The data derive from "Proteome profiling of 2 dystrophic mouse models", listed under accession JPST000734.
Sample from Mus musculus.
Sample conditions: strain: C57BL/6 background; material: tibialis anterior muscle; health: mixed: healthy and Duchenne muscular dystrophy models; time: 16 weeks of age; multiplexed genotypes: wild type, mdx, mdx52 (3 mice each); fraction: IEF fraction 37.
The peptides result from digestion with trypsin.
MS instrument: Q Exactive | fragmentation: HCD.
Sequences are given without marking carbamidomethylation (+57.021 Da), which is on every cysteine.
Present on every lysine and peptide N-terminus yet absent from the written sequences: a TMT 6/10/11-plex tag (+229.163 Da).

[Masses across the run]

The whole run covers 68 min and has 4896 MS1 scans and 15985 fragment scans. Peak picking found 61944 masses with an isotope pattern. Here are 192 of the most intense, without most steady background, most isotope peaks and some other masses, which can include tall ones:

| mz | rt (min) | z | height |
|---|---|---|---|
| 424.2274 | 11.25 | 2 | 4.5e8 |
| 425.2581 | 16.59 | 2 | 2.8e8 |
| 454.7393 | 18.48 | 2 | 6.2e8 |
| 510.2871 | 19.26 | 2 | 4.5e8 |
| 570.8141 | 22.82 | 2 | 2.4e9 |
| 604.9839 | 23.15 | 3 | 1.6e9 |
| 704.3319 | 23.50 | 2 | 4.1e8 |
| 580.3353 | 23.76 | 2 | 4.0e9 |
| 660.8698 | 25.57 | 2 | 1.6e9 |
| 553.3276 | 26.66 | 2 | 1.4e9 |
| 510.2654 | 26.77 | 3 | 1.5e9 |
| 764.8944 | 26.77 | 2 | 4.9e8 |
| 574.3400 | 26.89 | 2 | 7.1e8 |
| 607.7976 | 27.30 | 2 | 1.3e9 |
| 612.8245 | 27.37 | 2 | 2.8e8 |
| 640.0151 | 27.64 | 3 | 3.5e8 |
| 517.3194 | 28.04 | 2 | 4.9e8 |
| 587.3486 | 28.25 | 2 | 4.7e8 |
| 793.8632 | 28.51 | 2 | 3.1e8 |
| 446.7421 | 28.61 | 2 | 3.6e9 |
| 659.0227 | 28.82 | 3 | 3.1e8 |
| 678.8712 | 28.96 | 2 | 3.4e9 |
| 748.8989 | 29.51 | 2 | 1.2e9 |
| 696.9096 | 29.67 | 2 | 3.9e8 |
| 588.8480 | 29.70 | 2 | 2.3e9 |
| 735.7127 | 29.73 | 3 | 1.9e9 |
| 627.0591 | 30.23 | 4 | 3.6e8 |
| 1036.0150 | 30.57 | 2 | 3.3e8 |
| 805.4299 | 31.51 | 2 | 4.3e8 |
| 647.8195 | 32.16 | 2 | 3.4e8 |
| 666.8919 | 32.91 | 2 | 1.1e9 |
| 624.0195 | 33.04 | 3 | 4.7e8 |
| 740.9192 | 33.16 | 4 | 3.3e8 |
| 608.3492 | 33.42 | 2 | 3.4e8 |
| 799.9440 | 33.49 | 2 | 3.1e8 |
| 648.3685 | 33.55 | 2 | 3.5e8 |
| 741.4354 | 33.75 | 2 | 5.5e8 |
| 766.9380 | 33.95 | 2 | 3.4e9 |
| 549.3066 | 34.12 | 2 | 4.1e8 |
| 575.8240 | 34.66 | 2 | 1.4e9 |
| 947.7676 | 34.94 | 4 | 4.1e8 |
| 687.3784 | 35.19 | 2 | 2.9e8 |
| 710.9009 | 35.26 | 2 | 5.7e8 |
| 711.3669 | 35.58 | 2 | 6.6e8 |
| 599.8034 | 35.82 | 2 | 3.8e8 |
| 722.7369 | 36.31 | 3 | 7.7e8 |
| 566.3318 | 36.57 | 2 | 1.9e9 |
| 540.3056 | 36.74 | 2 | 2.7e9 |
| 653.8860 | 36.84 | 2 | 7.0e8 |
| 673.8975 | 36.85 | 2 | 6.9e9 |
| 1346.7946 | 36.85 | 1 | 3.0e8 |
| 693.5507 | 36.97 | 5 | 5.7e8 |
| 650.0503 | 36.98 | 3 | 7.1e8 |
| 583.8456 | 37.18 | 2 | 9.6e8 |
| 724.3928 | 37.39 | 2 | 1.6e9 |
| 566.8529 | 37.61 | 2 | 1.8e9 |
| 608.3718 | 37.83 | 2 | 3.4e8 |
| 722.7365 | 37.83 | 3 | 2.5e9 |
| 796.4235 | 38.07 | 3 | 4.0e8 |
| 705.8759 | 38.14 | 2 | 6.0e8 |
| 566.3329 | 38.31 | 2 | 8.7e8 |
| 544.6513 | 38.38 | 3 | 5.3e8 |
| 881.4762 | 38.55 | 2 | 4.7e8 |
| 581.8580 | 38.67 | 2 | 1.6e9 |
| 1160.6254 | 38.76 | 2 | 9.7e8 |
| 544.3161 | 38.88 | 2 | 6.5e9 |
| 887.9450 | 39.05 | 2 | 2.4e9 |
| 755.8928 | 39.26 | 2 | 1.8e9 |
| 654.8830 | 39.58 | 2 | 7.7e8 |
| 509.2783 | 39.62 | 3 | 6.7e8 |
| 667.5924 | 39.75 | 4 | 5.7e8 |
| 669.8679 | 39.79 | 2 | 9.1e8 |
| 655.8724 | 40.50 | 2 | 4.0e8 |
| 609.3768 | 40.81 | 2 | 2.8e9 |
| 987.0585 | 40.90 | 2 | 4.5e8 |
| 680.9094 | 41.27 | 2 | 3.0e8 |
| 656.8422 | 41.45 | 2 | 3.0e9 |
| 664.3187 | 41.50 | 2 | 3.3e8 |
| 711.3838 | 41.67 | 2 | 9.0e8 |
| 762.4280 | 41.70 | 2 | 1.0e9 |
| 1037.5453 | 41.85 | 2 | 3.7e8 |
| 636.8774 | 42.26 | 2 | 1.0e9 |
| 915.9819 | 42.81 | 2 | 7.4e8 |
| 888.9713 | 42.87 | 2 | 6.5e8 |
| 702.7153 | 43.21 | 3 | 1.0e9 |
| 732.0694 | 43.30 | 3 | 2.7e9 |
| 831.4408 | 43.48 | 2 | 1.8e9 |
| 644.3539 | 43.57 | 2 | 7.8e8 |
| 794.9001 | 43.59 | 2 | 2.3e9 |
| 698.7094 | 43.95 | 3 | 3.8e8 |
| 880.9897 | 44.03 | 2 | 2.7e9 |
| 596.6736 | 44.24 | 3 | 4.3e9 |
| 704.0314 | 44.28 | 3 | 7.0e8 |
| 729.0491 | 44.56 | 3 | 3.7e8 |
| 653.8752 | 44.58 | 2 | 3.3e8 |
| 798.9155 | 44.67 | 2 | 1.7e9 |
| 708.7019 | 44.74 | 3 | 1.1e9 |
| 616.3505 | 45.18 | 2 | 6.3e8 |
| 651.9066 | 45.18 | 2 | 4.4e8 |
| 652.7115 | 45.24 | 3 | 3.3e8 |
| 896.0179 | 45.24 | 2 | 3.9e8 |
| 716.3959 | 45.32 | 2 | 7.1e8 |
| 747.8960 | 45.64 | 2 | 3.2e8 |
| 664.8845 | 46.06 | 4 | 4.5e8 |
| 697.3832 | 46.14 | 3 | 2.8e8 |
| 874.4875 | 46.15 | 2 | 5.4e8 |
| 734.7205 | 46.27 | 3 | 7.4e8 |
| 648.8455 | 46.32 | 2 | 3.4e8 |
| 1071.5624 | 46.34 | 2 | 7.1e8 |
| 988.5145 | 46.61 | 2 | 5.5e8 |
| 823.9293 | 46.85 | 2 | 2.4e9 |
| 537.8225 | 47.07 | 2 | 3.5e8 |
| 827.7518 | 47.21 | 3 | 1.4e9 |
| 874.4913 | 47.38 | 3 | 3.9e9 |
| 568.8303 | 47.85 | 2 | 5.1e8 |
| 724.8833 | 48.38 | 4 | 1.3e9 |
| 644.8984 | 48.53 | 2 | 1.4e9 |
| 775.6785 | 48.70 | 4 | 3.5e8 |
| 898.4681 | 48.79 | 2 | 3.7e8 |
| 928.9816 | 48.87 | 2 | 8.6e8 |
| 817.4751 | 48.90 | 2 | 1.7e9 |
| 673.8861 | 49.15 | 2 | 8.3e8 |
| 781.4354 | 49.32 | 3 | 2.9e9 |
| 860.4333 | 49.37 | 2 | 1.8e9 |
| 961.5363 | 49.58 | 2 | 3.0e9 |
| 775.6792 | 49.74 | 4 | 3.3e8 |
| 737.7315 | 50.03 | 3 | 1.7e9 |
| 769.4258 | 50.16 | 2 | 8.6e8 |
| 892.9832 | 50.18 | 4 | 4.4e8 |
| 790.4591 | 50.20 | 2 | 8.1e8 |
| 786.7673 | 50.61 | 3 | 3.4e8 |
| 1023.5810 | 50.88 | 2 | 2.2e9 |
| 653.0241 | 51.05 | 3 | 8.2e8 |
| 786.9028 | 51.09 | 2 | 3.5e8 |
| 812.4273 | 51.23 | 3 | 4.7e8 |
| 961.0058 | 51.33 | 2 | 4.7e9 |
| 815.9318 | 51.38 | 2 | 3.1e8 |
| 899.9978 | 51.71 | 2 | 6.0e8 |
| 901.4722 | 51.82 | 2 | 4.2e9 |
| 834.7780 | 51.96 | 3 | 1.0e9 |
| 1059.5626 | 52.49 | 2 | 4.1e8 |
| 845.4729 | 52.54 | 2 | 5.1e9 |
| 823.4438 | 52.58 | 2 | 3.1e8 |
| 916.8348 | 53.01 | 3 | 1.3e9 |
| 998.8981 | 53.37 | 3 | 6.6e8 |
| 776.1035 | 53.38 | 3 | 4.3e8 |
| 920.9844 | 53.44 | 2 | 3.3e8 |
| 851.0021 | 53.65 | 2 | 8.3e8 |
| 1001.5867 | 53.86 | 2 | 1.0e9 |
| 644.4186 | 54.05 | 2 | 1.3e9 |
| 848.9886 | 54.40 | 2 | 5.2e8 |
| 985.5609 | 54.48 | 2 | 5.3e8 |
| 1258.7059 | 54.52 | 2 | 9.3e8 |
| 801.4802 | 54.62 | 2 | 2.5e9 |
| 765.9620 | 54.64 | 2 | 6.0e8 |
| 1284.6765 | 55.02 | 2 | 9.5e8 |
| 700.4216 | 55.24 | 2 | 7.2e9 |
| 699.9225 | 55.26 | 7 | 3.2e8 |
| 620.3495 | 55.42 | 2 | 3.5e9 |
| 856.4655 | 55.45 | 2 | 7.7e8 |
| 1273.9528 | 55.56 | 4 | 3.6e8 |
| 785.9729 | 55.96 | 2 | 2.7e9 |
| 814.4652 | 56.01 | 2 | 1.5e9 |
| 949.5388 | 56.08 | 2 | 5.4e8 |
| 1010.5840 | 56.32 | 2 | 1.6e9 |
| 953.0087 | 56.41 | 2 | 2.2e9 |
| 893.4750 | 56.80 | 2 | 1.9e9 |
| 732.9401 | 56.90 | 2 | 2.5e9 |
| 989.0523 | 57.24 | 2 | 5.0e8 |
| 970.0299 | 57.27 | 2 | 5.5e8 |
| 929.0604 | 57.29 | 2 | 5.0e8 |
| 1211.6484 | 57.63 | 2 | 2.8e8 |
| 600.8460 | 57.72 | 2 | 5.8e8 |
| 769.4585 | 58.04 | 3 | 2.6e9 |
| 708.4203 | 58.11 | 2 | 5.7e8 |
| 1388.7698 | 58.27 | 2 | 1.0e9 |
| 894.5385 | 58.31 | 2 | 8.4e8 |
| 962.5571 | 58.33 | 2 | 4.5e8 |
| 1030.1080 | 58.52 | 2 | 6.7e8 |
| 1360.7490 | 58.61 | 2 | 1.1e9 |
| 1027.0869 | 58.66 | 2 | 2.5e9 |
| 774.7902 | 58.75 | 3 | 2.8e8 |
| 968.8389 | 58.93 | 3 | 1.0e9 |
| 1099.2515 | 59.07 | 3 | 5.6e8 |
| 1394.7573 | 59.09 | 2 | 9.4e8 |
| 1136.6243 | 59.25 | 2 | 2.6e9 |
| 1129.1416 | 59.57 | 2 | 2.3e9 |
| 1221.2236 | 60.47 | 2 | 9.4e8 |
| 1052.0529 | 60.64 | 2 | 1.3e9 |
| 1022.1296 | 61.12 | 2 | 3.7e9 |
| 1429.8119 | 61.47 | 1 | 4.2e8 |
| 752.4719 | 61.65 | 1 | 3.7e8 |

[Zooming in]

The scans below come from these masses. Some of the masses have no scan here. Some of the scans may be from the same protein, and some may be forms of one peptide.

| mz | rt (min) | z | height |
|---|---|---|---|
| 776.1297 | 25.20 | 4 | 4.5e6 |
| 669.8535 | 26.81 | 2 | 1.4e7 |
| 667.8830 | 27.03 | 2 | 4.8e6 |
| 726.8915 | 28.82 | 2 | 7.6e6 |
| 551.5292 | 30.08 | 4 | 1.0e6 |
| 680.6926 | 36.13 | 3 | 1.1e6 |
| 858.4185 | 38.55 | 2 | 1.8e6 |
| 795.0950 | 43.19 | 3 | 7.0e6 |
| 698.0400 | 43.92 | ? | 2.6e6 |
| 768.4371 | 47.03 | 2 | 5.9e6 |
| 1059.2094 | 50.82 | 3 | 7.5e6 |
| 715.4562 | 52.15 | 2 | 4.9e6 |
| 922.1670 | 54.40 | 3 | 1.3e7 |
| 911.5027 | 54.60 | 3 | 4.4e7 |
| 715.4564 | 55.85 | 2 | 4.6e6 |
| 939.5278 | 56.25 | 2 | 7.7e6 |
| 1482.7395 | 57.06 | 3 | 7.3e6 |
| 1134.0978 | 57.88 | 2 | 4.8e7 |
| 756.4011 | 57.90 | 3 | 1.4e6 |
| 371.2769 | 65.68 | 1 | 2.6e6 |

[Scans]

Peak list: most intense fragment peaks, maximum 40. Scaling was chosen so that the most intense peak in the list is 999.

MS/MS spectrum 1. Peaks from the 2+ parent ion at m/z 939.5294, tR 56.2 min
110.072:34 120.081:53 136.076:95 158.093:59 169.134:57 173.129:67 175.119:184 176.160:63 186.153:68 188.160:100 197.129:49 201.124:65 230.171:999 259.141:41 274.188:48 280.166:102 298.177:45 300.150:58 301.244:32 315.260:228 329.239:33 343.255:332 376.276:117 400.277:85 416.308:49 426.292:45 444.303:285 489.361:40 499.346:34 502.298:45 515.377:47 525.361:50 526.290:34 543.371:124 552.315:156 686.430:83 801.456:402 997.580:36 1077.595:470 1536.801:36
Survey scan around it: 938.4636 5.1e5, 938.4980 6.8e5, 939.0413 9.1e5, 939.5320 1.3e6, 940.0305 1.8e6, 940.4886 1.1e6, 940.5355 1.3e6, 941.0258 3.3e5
Likeliest peptide: LTVE[Methyl]DPVTVEYITR
How sure: good, 90%
From: Proteasome subunit alpha type-7 (Psma7, Q9Z2U0) (or a close relative)
What each peak is: 136.076 (Imm-Y); 158.093 (y1-NH3); 169.134 (int. PV-CO); 173.129 (int. TV-CO); 175.119 (y1); 197.129 (int. PV); 201.124 (int. TV); 230.171 (cleaved tag); 259.141 (y2-NH3); 280.166 (int. PVT-H2O); 298.177 (int. PVT); 315.260 (a1); 343.255 (b1); 416.308 (a2); 426.292 (b2-H2O); 444.303 (b2); 515.377 (a3); 525.361 (b3-H2O); 526.290 (int. PVTVE); 543.371 (b3); 552.315 (y4); 686.430 (b4); 801.456 (b5); 997.580 (b7); 1077.595 (y9)

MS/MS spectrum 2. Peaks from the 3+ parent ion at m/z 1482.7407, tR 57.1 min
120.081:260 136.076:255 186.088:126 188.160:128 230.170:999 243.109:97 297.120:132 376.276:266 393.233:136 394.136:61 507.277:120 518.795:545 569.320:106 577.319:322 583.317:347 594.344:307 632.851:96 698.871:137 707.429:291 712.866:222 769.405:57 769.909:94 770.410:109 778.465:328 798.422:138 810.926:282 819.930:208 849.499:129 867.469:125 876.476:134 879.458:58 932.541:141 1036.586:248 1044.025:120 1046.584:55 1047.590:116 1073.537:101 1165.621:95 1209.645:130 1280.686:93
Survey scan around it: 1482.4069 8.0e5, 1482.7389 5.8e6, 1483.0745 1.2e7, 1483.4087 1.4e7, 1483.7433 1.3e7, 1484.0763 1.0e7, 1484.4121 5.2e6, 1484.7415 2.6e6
Likeliest peptide: YNGKDEVCLTLYGDGAANQGQIFEAYNM[Oxidation]AALW[Dioxidation]K
How sure: tentative, 40%
From: Pyruvate dehydrogenase E1 component subunit alpha, somatic form, mitochondrial (Pdha1, P35486), if the peptide is right
What each peak is: 120.081 (Imm-F); 136.076 (Imm-Y); 186.088 (int. AN); 230.170 (cleaved tag); 243.109 (int. NQ); 376.276 (y1); 393.233 (b1); 507.277 (b2); 518.795 (b5 2+); 577.319 (y2-NH3); 583.317 (b6 2+); 594.344 (y2); 632.851 (b7 2+); 707.429 (y3); 712.866 (b8 2+); 769.405 (b9 2+); 769.909 (b9 2+ M+1); 770.410 (b9 2+ M+2); 778.465 (y4); 810.926 (b10-H2O 2+); 819.930 (b10 2+); 849.499 (y5); 867.469 (b11-H2O 2+); 876.476 (b11 2+); 932.541 (y6-CH4SO); 1036.586 (b5); 1044.025 (b14 2+); 1046.584 (y7-CH4SO); 1165.621 (b6); 1209.645 (y8-CH4SO); 1280.686 (y9-CH4SO)

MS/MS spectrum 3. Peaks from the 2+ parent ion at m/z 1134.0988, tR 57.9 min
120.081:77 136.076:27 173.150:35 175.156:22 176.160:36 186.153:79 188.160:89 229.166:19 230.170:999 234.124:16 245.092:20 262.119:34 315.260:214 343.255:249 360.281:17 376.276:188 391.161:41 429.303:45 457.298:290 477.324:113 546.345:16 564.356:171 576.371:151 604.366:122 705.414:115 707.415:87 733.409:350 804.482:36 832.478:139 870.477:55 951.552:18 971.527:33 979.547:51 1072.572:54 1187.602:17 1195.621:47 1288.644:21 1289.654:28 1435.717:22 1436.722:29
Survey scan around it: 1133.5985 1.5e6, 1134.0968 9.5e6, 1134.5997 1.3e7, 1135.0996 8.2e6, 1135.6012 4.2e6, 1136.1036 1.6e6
Likeliest peptide: INFEVFTDTTYE[Methyl]STK
How sure: good, 90%
From: Myosin-binding protein C, fast-type (Mybpc2, Q5XKE0)
What each peak is: 120.081 (Imm-F); 136.076 (Imm-Y); 230.170 (cleaved tag); 234.124 (int. NF-CO); 262.119 (int. NF); 315.260 (a1); 343.255 (b1); 376.276 (y1); 391.161 (int. NFE); 429.303 (a2); 457.298 (b2); 477.324 (y2); 546.345 (y3-H2O); 564.356 (y3); 576.371 (a3); 604.366 (b3); 705.414 (a4); 707.415 (y4); 733.409 (b4); 804.482 (a5); 832.478 (b5); 870.477 (y5); 951.552 (a6); 971.527 (y6); 979.547 (b6); 1072.572 (y7); 1187.602 (y8); 1195.621 (b8); 1288.644 (y9); 1289.654 (y9 M+1); 1435.717 (y10); 1436.722 (y10 M+1)

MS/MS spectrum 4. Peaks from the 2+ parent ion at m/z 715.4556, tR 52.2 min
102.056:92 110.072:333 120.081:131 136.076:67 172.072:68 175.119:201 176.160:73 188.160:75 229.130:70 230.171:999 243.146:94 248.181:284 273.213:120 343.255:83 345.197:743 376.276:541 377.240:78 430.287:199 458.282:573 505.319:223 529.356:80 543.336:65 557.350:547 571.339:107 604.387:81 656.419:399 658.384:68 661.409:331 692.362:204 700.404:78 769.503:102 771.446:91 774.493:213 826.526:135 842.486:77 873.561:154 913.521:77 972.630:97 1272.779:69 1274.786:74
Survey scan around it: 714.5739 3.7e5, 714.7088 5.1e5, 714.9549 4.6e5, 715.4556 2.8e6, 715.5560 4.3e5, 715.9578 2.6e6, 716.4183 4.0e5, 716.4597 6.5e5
Likeliest peptide: DIVVLGVEK
How sure: firm, 99%
From: Proteasome subunit alpha type-7 (Psma7, Q9Z2U0)
What each peak is: 102.056 (Imm-E); 230.171 (cleaved tag); 345.197 (b1); 376.276 (y1); 430.287 (a2); 458.282 (b2); 505.319 (y2); 529.356 (a3); 557.350 (b3); 604.387 (y3); 656.419 (b4); 661.409 (y4); 769.503 (b5); 774.493 (y5); 826.526 (b6); 873.561 (y6); 972.630 (y7)

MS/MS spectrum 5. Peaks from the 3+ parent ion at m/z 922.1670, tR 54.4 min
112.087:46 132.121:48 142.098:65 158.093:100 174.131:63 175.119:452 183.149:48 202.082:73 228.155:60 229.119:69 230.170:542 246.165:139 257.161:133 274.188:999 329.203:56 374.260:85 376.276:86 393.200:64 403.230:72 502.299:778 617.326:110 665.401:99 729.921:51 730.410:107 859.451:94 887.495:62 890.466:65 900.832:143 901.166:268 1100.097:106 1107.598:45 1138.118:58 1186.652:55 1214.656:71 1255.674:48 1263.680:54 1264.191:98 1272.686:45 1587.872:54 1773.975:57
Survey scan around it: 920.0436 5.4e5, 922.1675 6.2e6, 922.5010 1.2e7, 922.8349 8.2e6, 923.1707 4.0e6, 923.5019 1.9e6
Likeliest peptide: M[Dioxidation]VNSNLASVEELKEIDVEVR
How sure: good, 90%
From: Pyruvate dehydrogenase E1 component subunit alpha, somatic form, mitochondrial (Pdha1, P35486)
What each peak is: 112.087 (Imm-R-NH3); 158.093 (y1-NH3); 175.119 (y1); 202.082 (int. NS); 229.119 (int. VE); 230.170 (cleaved tag); 257.161 (y2-NH3); 274.188 (y2); 393.200 (b1); 403.230 (y3); 502.299 (y4); 617.326 (y5); 665.401 (y9 2+); 729.921 (y10 2+); 730.410 (y6); 859.451 (y7); 887.495 (y13 2+); 1186.652 (y19 2+); 1587.872 (y11); 1773.975 (y13)

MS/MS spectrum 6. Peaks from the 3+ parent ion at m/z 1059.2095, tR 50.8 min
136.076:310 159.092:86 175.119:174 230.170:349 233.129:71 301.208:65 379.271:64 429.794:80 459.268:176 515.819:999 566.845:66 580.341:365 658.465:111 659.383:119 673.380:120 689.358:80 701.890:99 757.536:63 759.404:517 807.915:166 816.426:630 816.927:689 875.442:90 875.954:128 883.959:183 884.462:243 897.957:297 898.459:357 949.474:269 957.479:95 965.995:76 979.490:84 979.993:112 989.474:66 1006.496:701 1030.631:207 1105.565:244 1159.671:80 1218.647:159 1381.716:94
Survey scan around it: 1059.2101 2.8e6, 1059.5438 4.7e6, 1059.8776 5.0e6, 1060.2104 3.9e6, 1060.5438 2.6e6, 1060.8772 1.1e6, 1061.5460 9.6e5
Likeliest peptide: AKVTGDEWGDNYYLVGPYTEQGVR
How sure: firm, 99%
From: Glycogen [starch] synthase, muscle (Gys1, Q9Z1E4)
What each peak is: 136.076 (Imm-Y); 159.092 (Imm-W); 175.119 (y1); 230.170 (cleaved tag); 301.208 (b1); 379.271 (b3 2+); 429.794 (b4 2+); 459.268 (y4); 515.819 (b6 2+); 580.341 (b7 2+); 658.465 (b2); 673.380 (b8 2+); 689.358 (y6); 701.890 (b9 2+); 757.536 (b3); 759.404 (b10 2+); 807.915 (b11-NH3 2+); 816.426 (b11 2+); 816.927 (b11 2+ M+1); 897.957 (b12 2+); 898.459 (b12 2+ M+1); 949.474 (y8); 979.490 (b13 2+); 979.993 (b13 2+ M+1); 989.474 (y9-NH3); 1006.496 (y9); 1030.631 (b6); 1105.565 (y10); 1159.671 (b7); 1218.647 (y11); 1381.716 (y12)

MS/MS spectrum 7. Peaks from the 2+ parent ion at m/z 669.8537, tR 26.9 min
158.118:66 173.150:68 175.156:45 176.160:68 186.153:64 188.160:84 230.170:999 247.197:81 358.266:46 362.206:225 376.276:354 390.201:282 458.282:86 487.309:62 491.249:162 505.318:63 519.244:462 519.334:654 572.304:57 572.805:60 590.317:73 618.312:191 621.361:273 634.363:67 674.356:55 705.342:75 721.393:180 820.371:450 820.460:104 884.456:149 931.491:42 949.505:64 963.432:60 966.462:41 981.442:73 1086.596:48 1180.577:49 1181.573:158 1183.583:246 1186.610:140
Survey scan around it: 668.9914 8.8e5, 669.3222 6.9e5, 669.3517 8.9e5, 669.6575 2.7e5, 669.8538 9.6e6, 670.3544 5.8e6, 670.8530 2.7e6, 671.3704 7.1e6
Likeliest peptide: CEVSEEK
How sure: tentative, 50%
Alternative assignments: CVESEEK (speculative, 25%)
Two adjacent residues could be the other way round.
What each peak is (best match): 230.170 (cleaved tag); 358.266 (y1-H2O); 362.206 (a1); 376.276 (y1); 390.201 (b1); 487.309 (y2-H2O); 491.249 (a2); 505.318 (y2); 519.244 (b2); 590.317 (a3); 618.312 (b3); 634.363 (y3); 705.342 (b4); 721.393 (y4); 820.460 (y5); 931.491 (y6-H2O); 949.505 (y6); 963.432 (b6)

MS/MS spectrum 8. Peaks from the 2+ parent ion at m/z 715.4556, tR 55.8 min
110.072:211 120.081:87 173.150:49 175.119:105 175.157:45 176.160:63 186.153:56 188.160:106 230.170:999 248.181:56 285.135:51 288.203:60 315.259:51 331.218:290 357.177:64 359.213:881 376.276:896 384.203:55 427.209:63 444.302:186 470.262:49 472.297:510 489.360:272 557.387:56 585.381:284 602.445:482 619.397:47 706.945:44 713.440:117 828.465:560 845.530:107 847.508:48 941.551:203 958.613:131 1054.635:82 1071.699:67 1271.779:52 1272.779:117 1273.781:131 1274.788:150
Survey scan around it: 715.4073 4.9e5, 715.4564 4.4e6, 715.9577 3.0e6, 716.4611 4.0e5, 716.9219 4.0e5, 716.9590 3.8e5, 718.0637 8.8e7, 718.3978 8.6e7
Likeliest peptide: EILQDLIK
How sure: firm, 99%
From: Proteasome adapter and scaffold protein ECM29 (Ecpas, Q6PDI5)
What each peak is: 230.170 (cleaved tag); 331.218 (a1); 357.177 (int. LQD); 359.213 (b1); 376.276 (y1); 444.302 (a2); 470.262 (int. ILQD); 472.297 (b2); 489.360 (y2); 557.387 (a3); 585.381 (b3); 602.445 (y3); 706.945 (precursor-NH3 2+); 713.440 (b4); 828.465 (b5); 845.530 (y5); 941.551 (b6); 958.613 (y6); 1054.635 (b7); 1071.699 (y7)

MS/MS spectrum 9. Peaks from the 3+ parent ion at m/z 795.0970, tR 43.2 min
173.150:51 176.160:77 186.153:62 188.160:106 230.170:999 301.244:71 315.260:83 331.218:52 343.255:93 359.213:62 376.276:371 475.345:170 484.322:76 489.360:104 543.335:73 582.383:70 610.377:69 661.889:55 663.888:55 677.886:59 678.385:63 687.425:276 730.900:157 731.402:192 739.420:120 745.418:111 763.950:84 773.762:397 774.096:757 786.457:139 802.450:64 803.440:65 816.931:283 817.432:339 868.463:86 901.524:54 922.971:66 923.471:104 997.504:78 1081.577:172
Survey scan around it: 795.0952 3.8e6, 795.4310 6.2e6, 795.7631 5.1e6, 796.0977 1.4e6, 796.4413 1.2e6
Likeliest peptide: ID[Dehydrated]VAEEEKYDM[Oxidation]EVK
How sure: good, 85%
From: Troponin I, fast skeletal muscle (Tnni2, P13412)
What each peak is: 230.170 (cleaved tag); 315.260 (a1); 343.255 (b1); 376.276 (y1); 475.345 (y2); 582.383 (a4); 610.377 (b4); 677.886 (b8 2+); 678.385 (b8 2+ M+1); 687.425 (y4-CH4SO); 739.420 (b5); 773.762 (precursor-CH4SO 3+); 774.096 (precursor-CH4SO 3+ M+1); 802.450 (y5-CH4SO); 816.931 (b10 2+); 817.432 (b10 2+ M+1); 868.463 (b6); 922.971 (y11 2+); 923.471 (y11 2+ M+1); 997.504 (b7)

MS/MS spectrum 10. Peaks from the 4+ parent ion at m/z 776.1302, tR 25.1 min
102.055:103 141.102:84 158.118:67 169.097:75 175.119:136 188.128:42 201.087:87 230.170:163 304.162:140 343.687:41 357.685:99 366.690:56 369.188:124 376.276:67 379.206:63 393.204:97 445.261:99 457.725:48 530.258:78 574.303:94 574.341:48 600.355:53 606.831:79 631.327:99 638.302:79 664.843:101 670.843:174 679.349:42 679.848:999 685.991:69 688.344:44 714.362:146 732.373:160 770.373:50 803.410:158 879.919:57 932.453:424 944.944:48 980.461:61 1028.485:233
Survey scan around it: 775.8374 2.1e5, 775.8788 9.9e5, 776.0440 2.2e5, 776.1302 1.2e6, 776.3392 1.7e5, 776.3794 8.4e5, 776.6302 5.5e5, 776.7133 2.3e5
Likeliest peptide: SQEGTAEIPAECQEEHSKTPEER at M+1
How sure: firm, 99%
From: 182 kDa tankyrase-1-binding protein (Tnks1bp1, P58871)
What each peak is: 102.055 (Imm-E); 141.102 (int. PA-CO); 169.097 (int. PA); 175.119 (y1); 201.087 (int. AE); 230.170 (cleaved tag); 304.162 (y2); 445.261 (b2); 530.258 (y4); 574.303 (b3); 606.831 (y8 2+); 631.327 (b4); 685.991 (y15 3+); 714.362 (b5-H2O); 732.373 (b5); 803.410 (b6); 879.919 (y12 2+); 932.453 (b7); 1028.485 (y15 2+)

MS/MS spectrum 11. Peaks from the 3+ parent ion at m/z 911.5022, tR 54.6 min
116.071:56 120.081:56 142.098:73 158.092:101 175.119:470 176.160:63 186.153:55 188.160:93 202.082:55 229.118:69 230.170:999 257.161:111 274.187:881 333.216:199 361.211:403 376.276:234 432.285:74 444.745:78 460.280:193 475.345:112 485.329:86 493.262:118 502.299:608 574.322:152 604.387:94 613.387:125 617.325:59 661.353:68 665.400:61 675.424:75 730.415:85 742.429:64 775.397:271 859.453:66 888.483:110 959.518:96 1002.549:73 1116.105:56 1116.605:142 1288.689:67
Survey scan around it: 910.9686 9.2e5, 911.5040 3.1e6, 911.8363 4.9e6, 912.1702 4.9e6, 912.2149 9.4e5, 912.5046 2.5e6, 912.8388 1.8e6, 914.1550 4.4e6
Relative to scan 5, the neutral mass is about 31.99 Da lighter. The peaks in common include that scan's y1, y2, y4, y5, y6, y7 and y9 2+. Shifted by that mass: scan 5's b1 to 361.211.
Likeliest peptide: MVNSNLASVEELKEIDVEVR
How sure: firm, 99%
From: Pyruvate dehydrogenase E1 component subunit alpha, somatic form, mitochondrial (Pdha1, P35486)
What each peak is: 158.092 (y1-NH3); 175.119 (y1); 202.082 (int. NS); 229.118 (int. VE); 230.170 (cleaved tag); 257.161 (y2-NH3); 274.187 (y2); 333.216 (a1); 361.211 (b1); 432.285 (a2); 460.280 (b2); 502.299 (y4); 574.322 (b3); 617.325 (y5); 661.353 (b4); 665.400 (y9 2+); 730.415 (y6); 775.397 (b5); 859.453 (y7); 888.483 (b6); 959.518 (b7); 1116.105 (b16 2+); 1116.605 (b16 2+ M+1)

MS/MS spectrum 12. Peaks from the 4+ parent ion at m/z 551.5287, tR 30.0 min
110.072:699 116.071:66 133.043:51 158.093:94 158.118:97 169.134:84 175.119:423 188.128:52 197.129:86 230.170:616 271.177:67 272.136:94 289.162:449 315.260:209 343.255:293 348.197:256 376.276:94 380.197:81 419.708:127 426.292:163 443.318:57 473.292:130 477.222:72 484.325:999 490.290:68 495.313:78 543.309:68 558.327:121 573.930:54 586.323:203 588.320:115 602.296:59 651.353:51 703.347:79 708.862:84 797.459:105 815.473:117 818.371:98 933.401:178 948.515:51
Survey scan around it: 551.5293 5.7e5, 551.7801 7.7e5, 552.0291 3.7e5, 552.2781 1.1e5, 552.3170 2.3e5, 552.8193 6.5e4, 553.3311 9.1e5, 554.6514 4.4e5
Likeliest peptide: IM[Oxidation]CHDDDDKDPVLR
How sure: good, 90%
From: DENN domain-containing protein 5A (Dennd5a, Q6PAL8)
What each peak is: 110.072 (Imm-H); 133.043 (Imm-C(cam)); 158.093 (y1-NH3); 169.134 (int. PV-CO); 175.119 (y1); 197.129 (int. PV); 230.170 (cleaved tag); 271.177 (y2-NH3); 315.260 (a1); 343.255 (b1); 426.292 (b2-CH4SO); 473.292 (int. DK); 484.325 (y4); 490.290 (b2); 573.930 (b10 3+); 586.323 (b3-CH4SO); 588.320 (int. DDK); 651.353 (y9 2+); 703.347 (int. DDDK); 708.862 (y10 2+)

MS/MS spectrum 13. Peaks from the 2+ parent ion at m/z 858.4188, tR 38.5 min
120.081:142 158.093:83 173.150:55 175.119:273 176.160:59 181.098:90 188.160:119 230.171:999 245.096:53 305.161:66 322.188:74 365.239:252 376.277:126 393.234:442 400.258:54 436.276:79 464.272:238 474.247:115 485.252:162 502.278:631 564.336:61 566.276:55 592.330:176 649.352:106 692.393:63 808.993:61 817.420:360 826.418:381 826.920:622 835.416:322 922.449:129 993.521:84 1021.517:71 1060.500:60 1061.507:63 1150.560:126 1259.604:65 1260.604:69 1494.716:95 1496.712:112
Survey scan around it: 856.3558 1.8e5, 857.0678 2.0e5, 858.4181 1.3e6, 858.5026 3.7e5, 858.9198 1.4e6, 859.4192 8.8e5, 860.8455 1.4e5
Likeliest peptide: YAQGADSVEPM[Oxidation]FR
How sure: firm, 99%
From: Protein argonaute-2 (Ago2, Q8CJG0) (or a close relative)
What each peak is: 120.081 (Imm-F); 158.093 (y1-NH3); 175.119 (y1); 230.171 (cleaved tag); 245.096 (int. PM[Oxidation]); 305.161 (y2-NH3); 322.188 (y2); 365.239 (a1); 393.234 (b1); 436.276 (a2); 464.272 (b2); 502.278 (y4-CH4SO); 564.336 (a3); 566.276 (y4); 592.330 (b3); 649.352 (b4); 817.420 (y7-CH4SO); 826.418 (precursor-CH4SO 2+); 826.920 (precursor-CH4SO 2+ M+1); 835.416 (b6); 922.449 (b7); 993.521 (a8); 1021.517 (b8); 1150.560 (b9); 1259.604 (y12-CH4SO); 1260.604 (y12-CH4SO M+1)

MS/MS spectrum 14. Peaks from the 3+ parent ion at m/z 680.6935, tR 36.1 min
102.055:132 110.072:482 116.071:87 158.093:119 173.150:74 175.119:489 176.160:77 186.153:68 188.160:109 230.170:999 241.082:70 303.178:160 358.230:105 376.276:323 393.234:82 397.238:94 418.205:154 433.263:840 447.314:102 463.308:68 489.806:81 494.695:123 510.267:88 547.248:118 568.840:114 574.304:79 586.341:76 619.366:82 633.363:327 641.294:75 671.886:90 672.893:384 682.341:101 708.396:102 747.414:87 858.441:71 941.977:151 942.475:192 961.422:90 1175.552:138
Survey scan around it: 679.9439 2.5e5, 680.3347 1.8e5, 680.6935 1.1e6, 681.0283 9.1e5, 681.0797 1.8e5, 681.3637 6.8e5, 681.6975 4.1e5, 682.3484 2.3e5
Likeliest peptide: YKDLTGEVEENER
How sure: firm, 99%
From: Synergin gamma (Synrg, Q5SV85)
What each peak is: 102.055 (Imm-E); 158.093 (y1-NH3); 175.119 (y1); 230.170 (cleaved tag); 393.234 (b1); 418.205 (y3); 433.263 (b3 2+); 489.806 (b4 2+); 547.248 (y4); 568.840 (b6 2+); 633.363 (b7 2+); 747.414 (b9 2+); 961.422 (y8); 1175.552 (y10)

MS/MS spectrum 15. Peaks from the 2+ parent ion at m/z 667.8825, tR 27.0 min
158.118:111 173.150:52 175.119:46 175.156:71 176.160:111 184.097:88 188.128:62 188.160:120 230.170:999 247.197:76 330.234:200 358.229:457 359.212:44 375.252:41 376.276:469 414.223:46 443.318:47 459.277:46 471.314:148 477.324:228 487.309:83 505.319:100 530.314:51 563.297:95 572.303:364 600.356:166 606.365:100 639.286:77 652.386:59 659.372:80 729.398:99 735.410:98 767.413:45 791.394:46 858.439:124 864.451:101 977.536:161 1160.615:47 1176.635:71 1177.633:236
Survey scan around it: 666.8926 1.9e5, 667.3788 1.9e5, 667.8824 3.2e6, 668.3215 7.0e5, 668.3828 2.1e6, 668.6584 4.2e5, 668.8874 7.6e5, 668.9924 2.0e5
Likeliest peptide: QLEEETK
How sure: firm, 99%
From: Myosin-8 (Myh8, P13542) (or a close relative)
What each peak is: 230.170 (cleaved tag); 330.234 (a1); 358.229 (b1); 376.276 (y1); 443.318 (a2); 471.314 (b2); 477.324 (y2); 600.356 (b3); 606.365 (y3); 659.372 (precursor-NH3 2+); 729.398 (b4); 735.410 (y4); 858.439 (b5); 864.451 (y5); 977.536 (y6)

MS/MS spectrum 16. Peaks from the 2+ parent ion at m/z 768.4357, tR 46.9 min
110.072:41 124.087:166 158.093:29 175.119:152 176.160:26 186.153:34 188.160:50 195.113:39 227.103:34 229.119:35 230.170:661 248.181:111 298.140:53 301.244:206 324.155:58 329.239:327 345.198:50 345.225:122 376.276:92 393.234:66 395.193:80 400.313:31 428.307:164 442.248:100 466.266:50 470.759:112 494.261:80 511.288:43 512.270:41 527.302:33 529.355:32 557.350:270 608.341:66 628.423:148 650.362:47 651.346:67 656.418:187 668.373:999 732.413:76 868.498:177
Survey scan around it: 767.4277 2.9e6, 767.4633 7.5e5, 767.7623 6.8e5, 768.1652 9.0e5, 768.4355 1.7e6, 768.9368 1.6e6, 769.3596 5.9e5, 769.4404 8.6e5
Likeliest peptide: no reliable match

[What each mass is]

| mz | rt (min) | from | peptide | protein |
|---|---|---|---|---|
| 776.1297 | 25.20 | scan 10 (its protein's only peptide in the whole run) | SQEGTAEIPAECQEEHSKTPEER at M+1 | Tnks1bp1 (rests on one peptide) |
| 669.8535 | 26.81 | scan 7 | CEVSEEK (uncertain) | - |
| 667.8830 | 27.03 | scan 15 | QLEEETK | Myh8 (or a close relative) |
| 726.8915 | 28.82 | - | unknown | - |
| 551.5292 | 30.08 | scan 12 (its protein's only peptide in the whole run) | IM[Oxidation]CHDDDDKDPVLR | Dennd5a (rests on one peptide) |
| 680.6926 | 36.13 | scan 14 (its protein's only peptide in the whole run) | YKDLTGEVEENER | Synrg (rests on one peptide) |
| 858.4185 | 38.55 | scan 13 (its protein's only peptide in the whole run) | YAQGADSVEPM[Oxidation]FR | Ago2 (or a close relative) (rests on one peptide) |
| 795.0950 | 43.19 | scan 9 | ID[Dehydrated]VAEEEKYDM[Oxidation]EVK | Tnni2 |
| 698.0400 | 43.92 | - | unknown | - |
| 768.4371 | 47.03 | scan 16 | unknown | - |
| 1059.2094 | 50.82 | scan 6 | AKVTGDEWGDNYYLVGPYTEQGVR | Gys1 |
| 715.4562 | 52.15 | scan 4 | DIVVLGVEK | Psma7 |
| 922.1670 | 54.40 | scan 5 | M[Dioxidation]VNSNLASVEELKEIDVEVR | Pdha1 |
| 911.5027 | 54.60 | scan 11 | MVNSNLASVEELKEIDVEVR | Pdha1 |
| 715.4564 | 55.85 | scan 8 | EILQDLIK | Ecpas |
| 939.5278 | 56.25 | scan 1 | LTVE[Methyl]DPVTVEYITR | Psma7 (or a close relative) |
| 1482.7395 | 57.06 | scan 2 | YNGKDEVCLTLYGDGAANQGQIFEAYNM[Oxidation]AALW[Dioxidation]K (only a guess) | Pdha1, if the peptide is right |
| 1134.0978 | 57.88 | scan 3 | INFEVFTDTTYE[Methyl]STK | Mybpc2 |
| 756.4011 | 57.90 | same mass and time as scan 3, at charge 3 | INFEVFTDTTYE[Methyl]STK | Mybpc2 |
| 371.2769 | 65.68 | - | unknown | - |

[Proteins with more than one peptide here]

- Scans 1 and 4: 2 peptides of Proteasome subunit alpha type-7 (Psma7, Q9Z2U0). These scans cover residues 39-47 and 96-109 of its 248 residues. 1 of the peptides could also come from a close relative.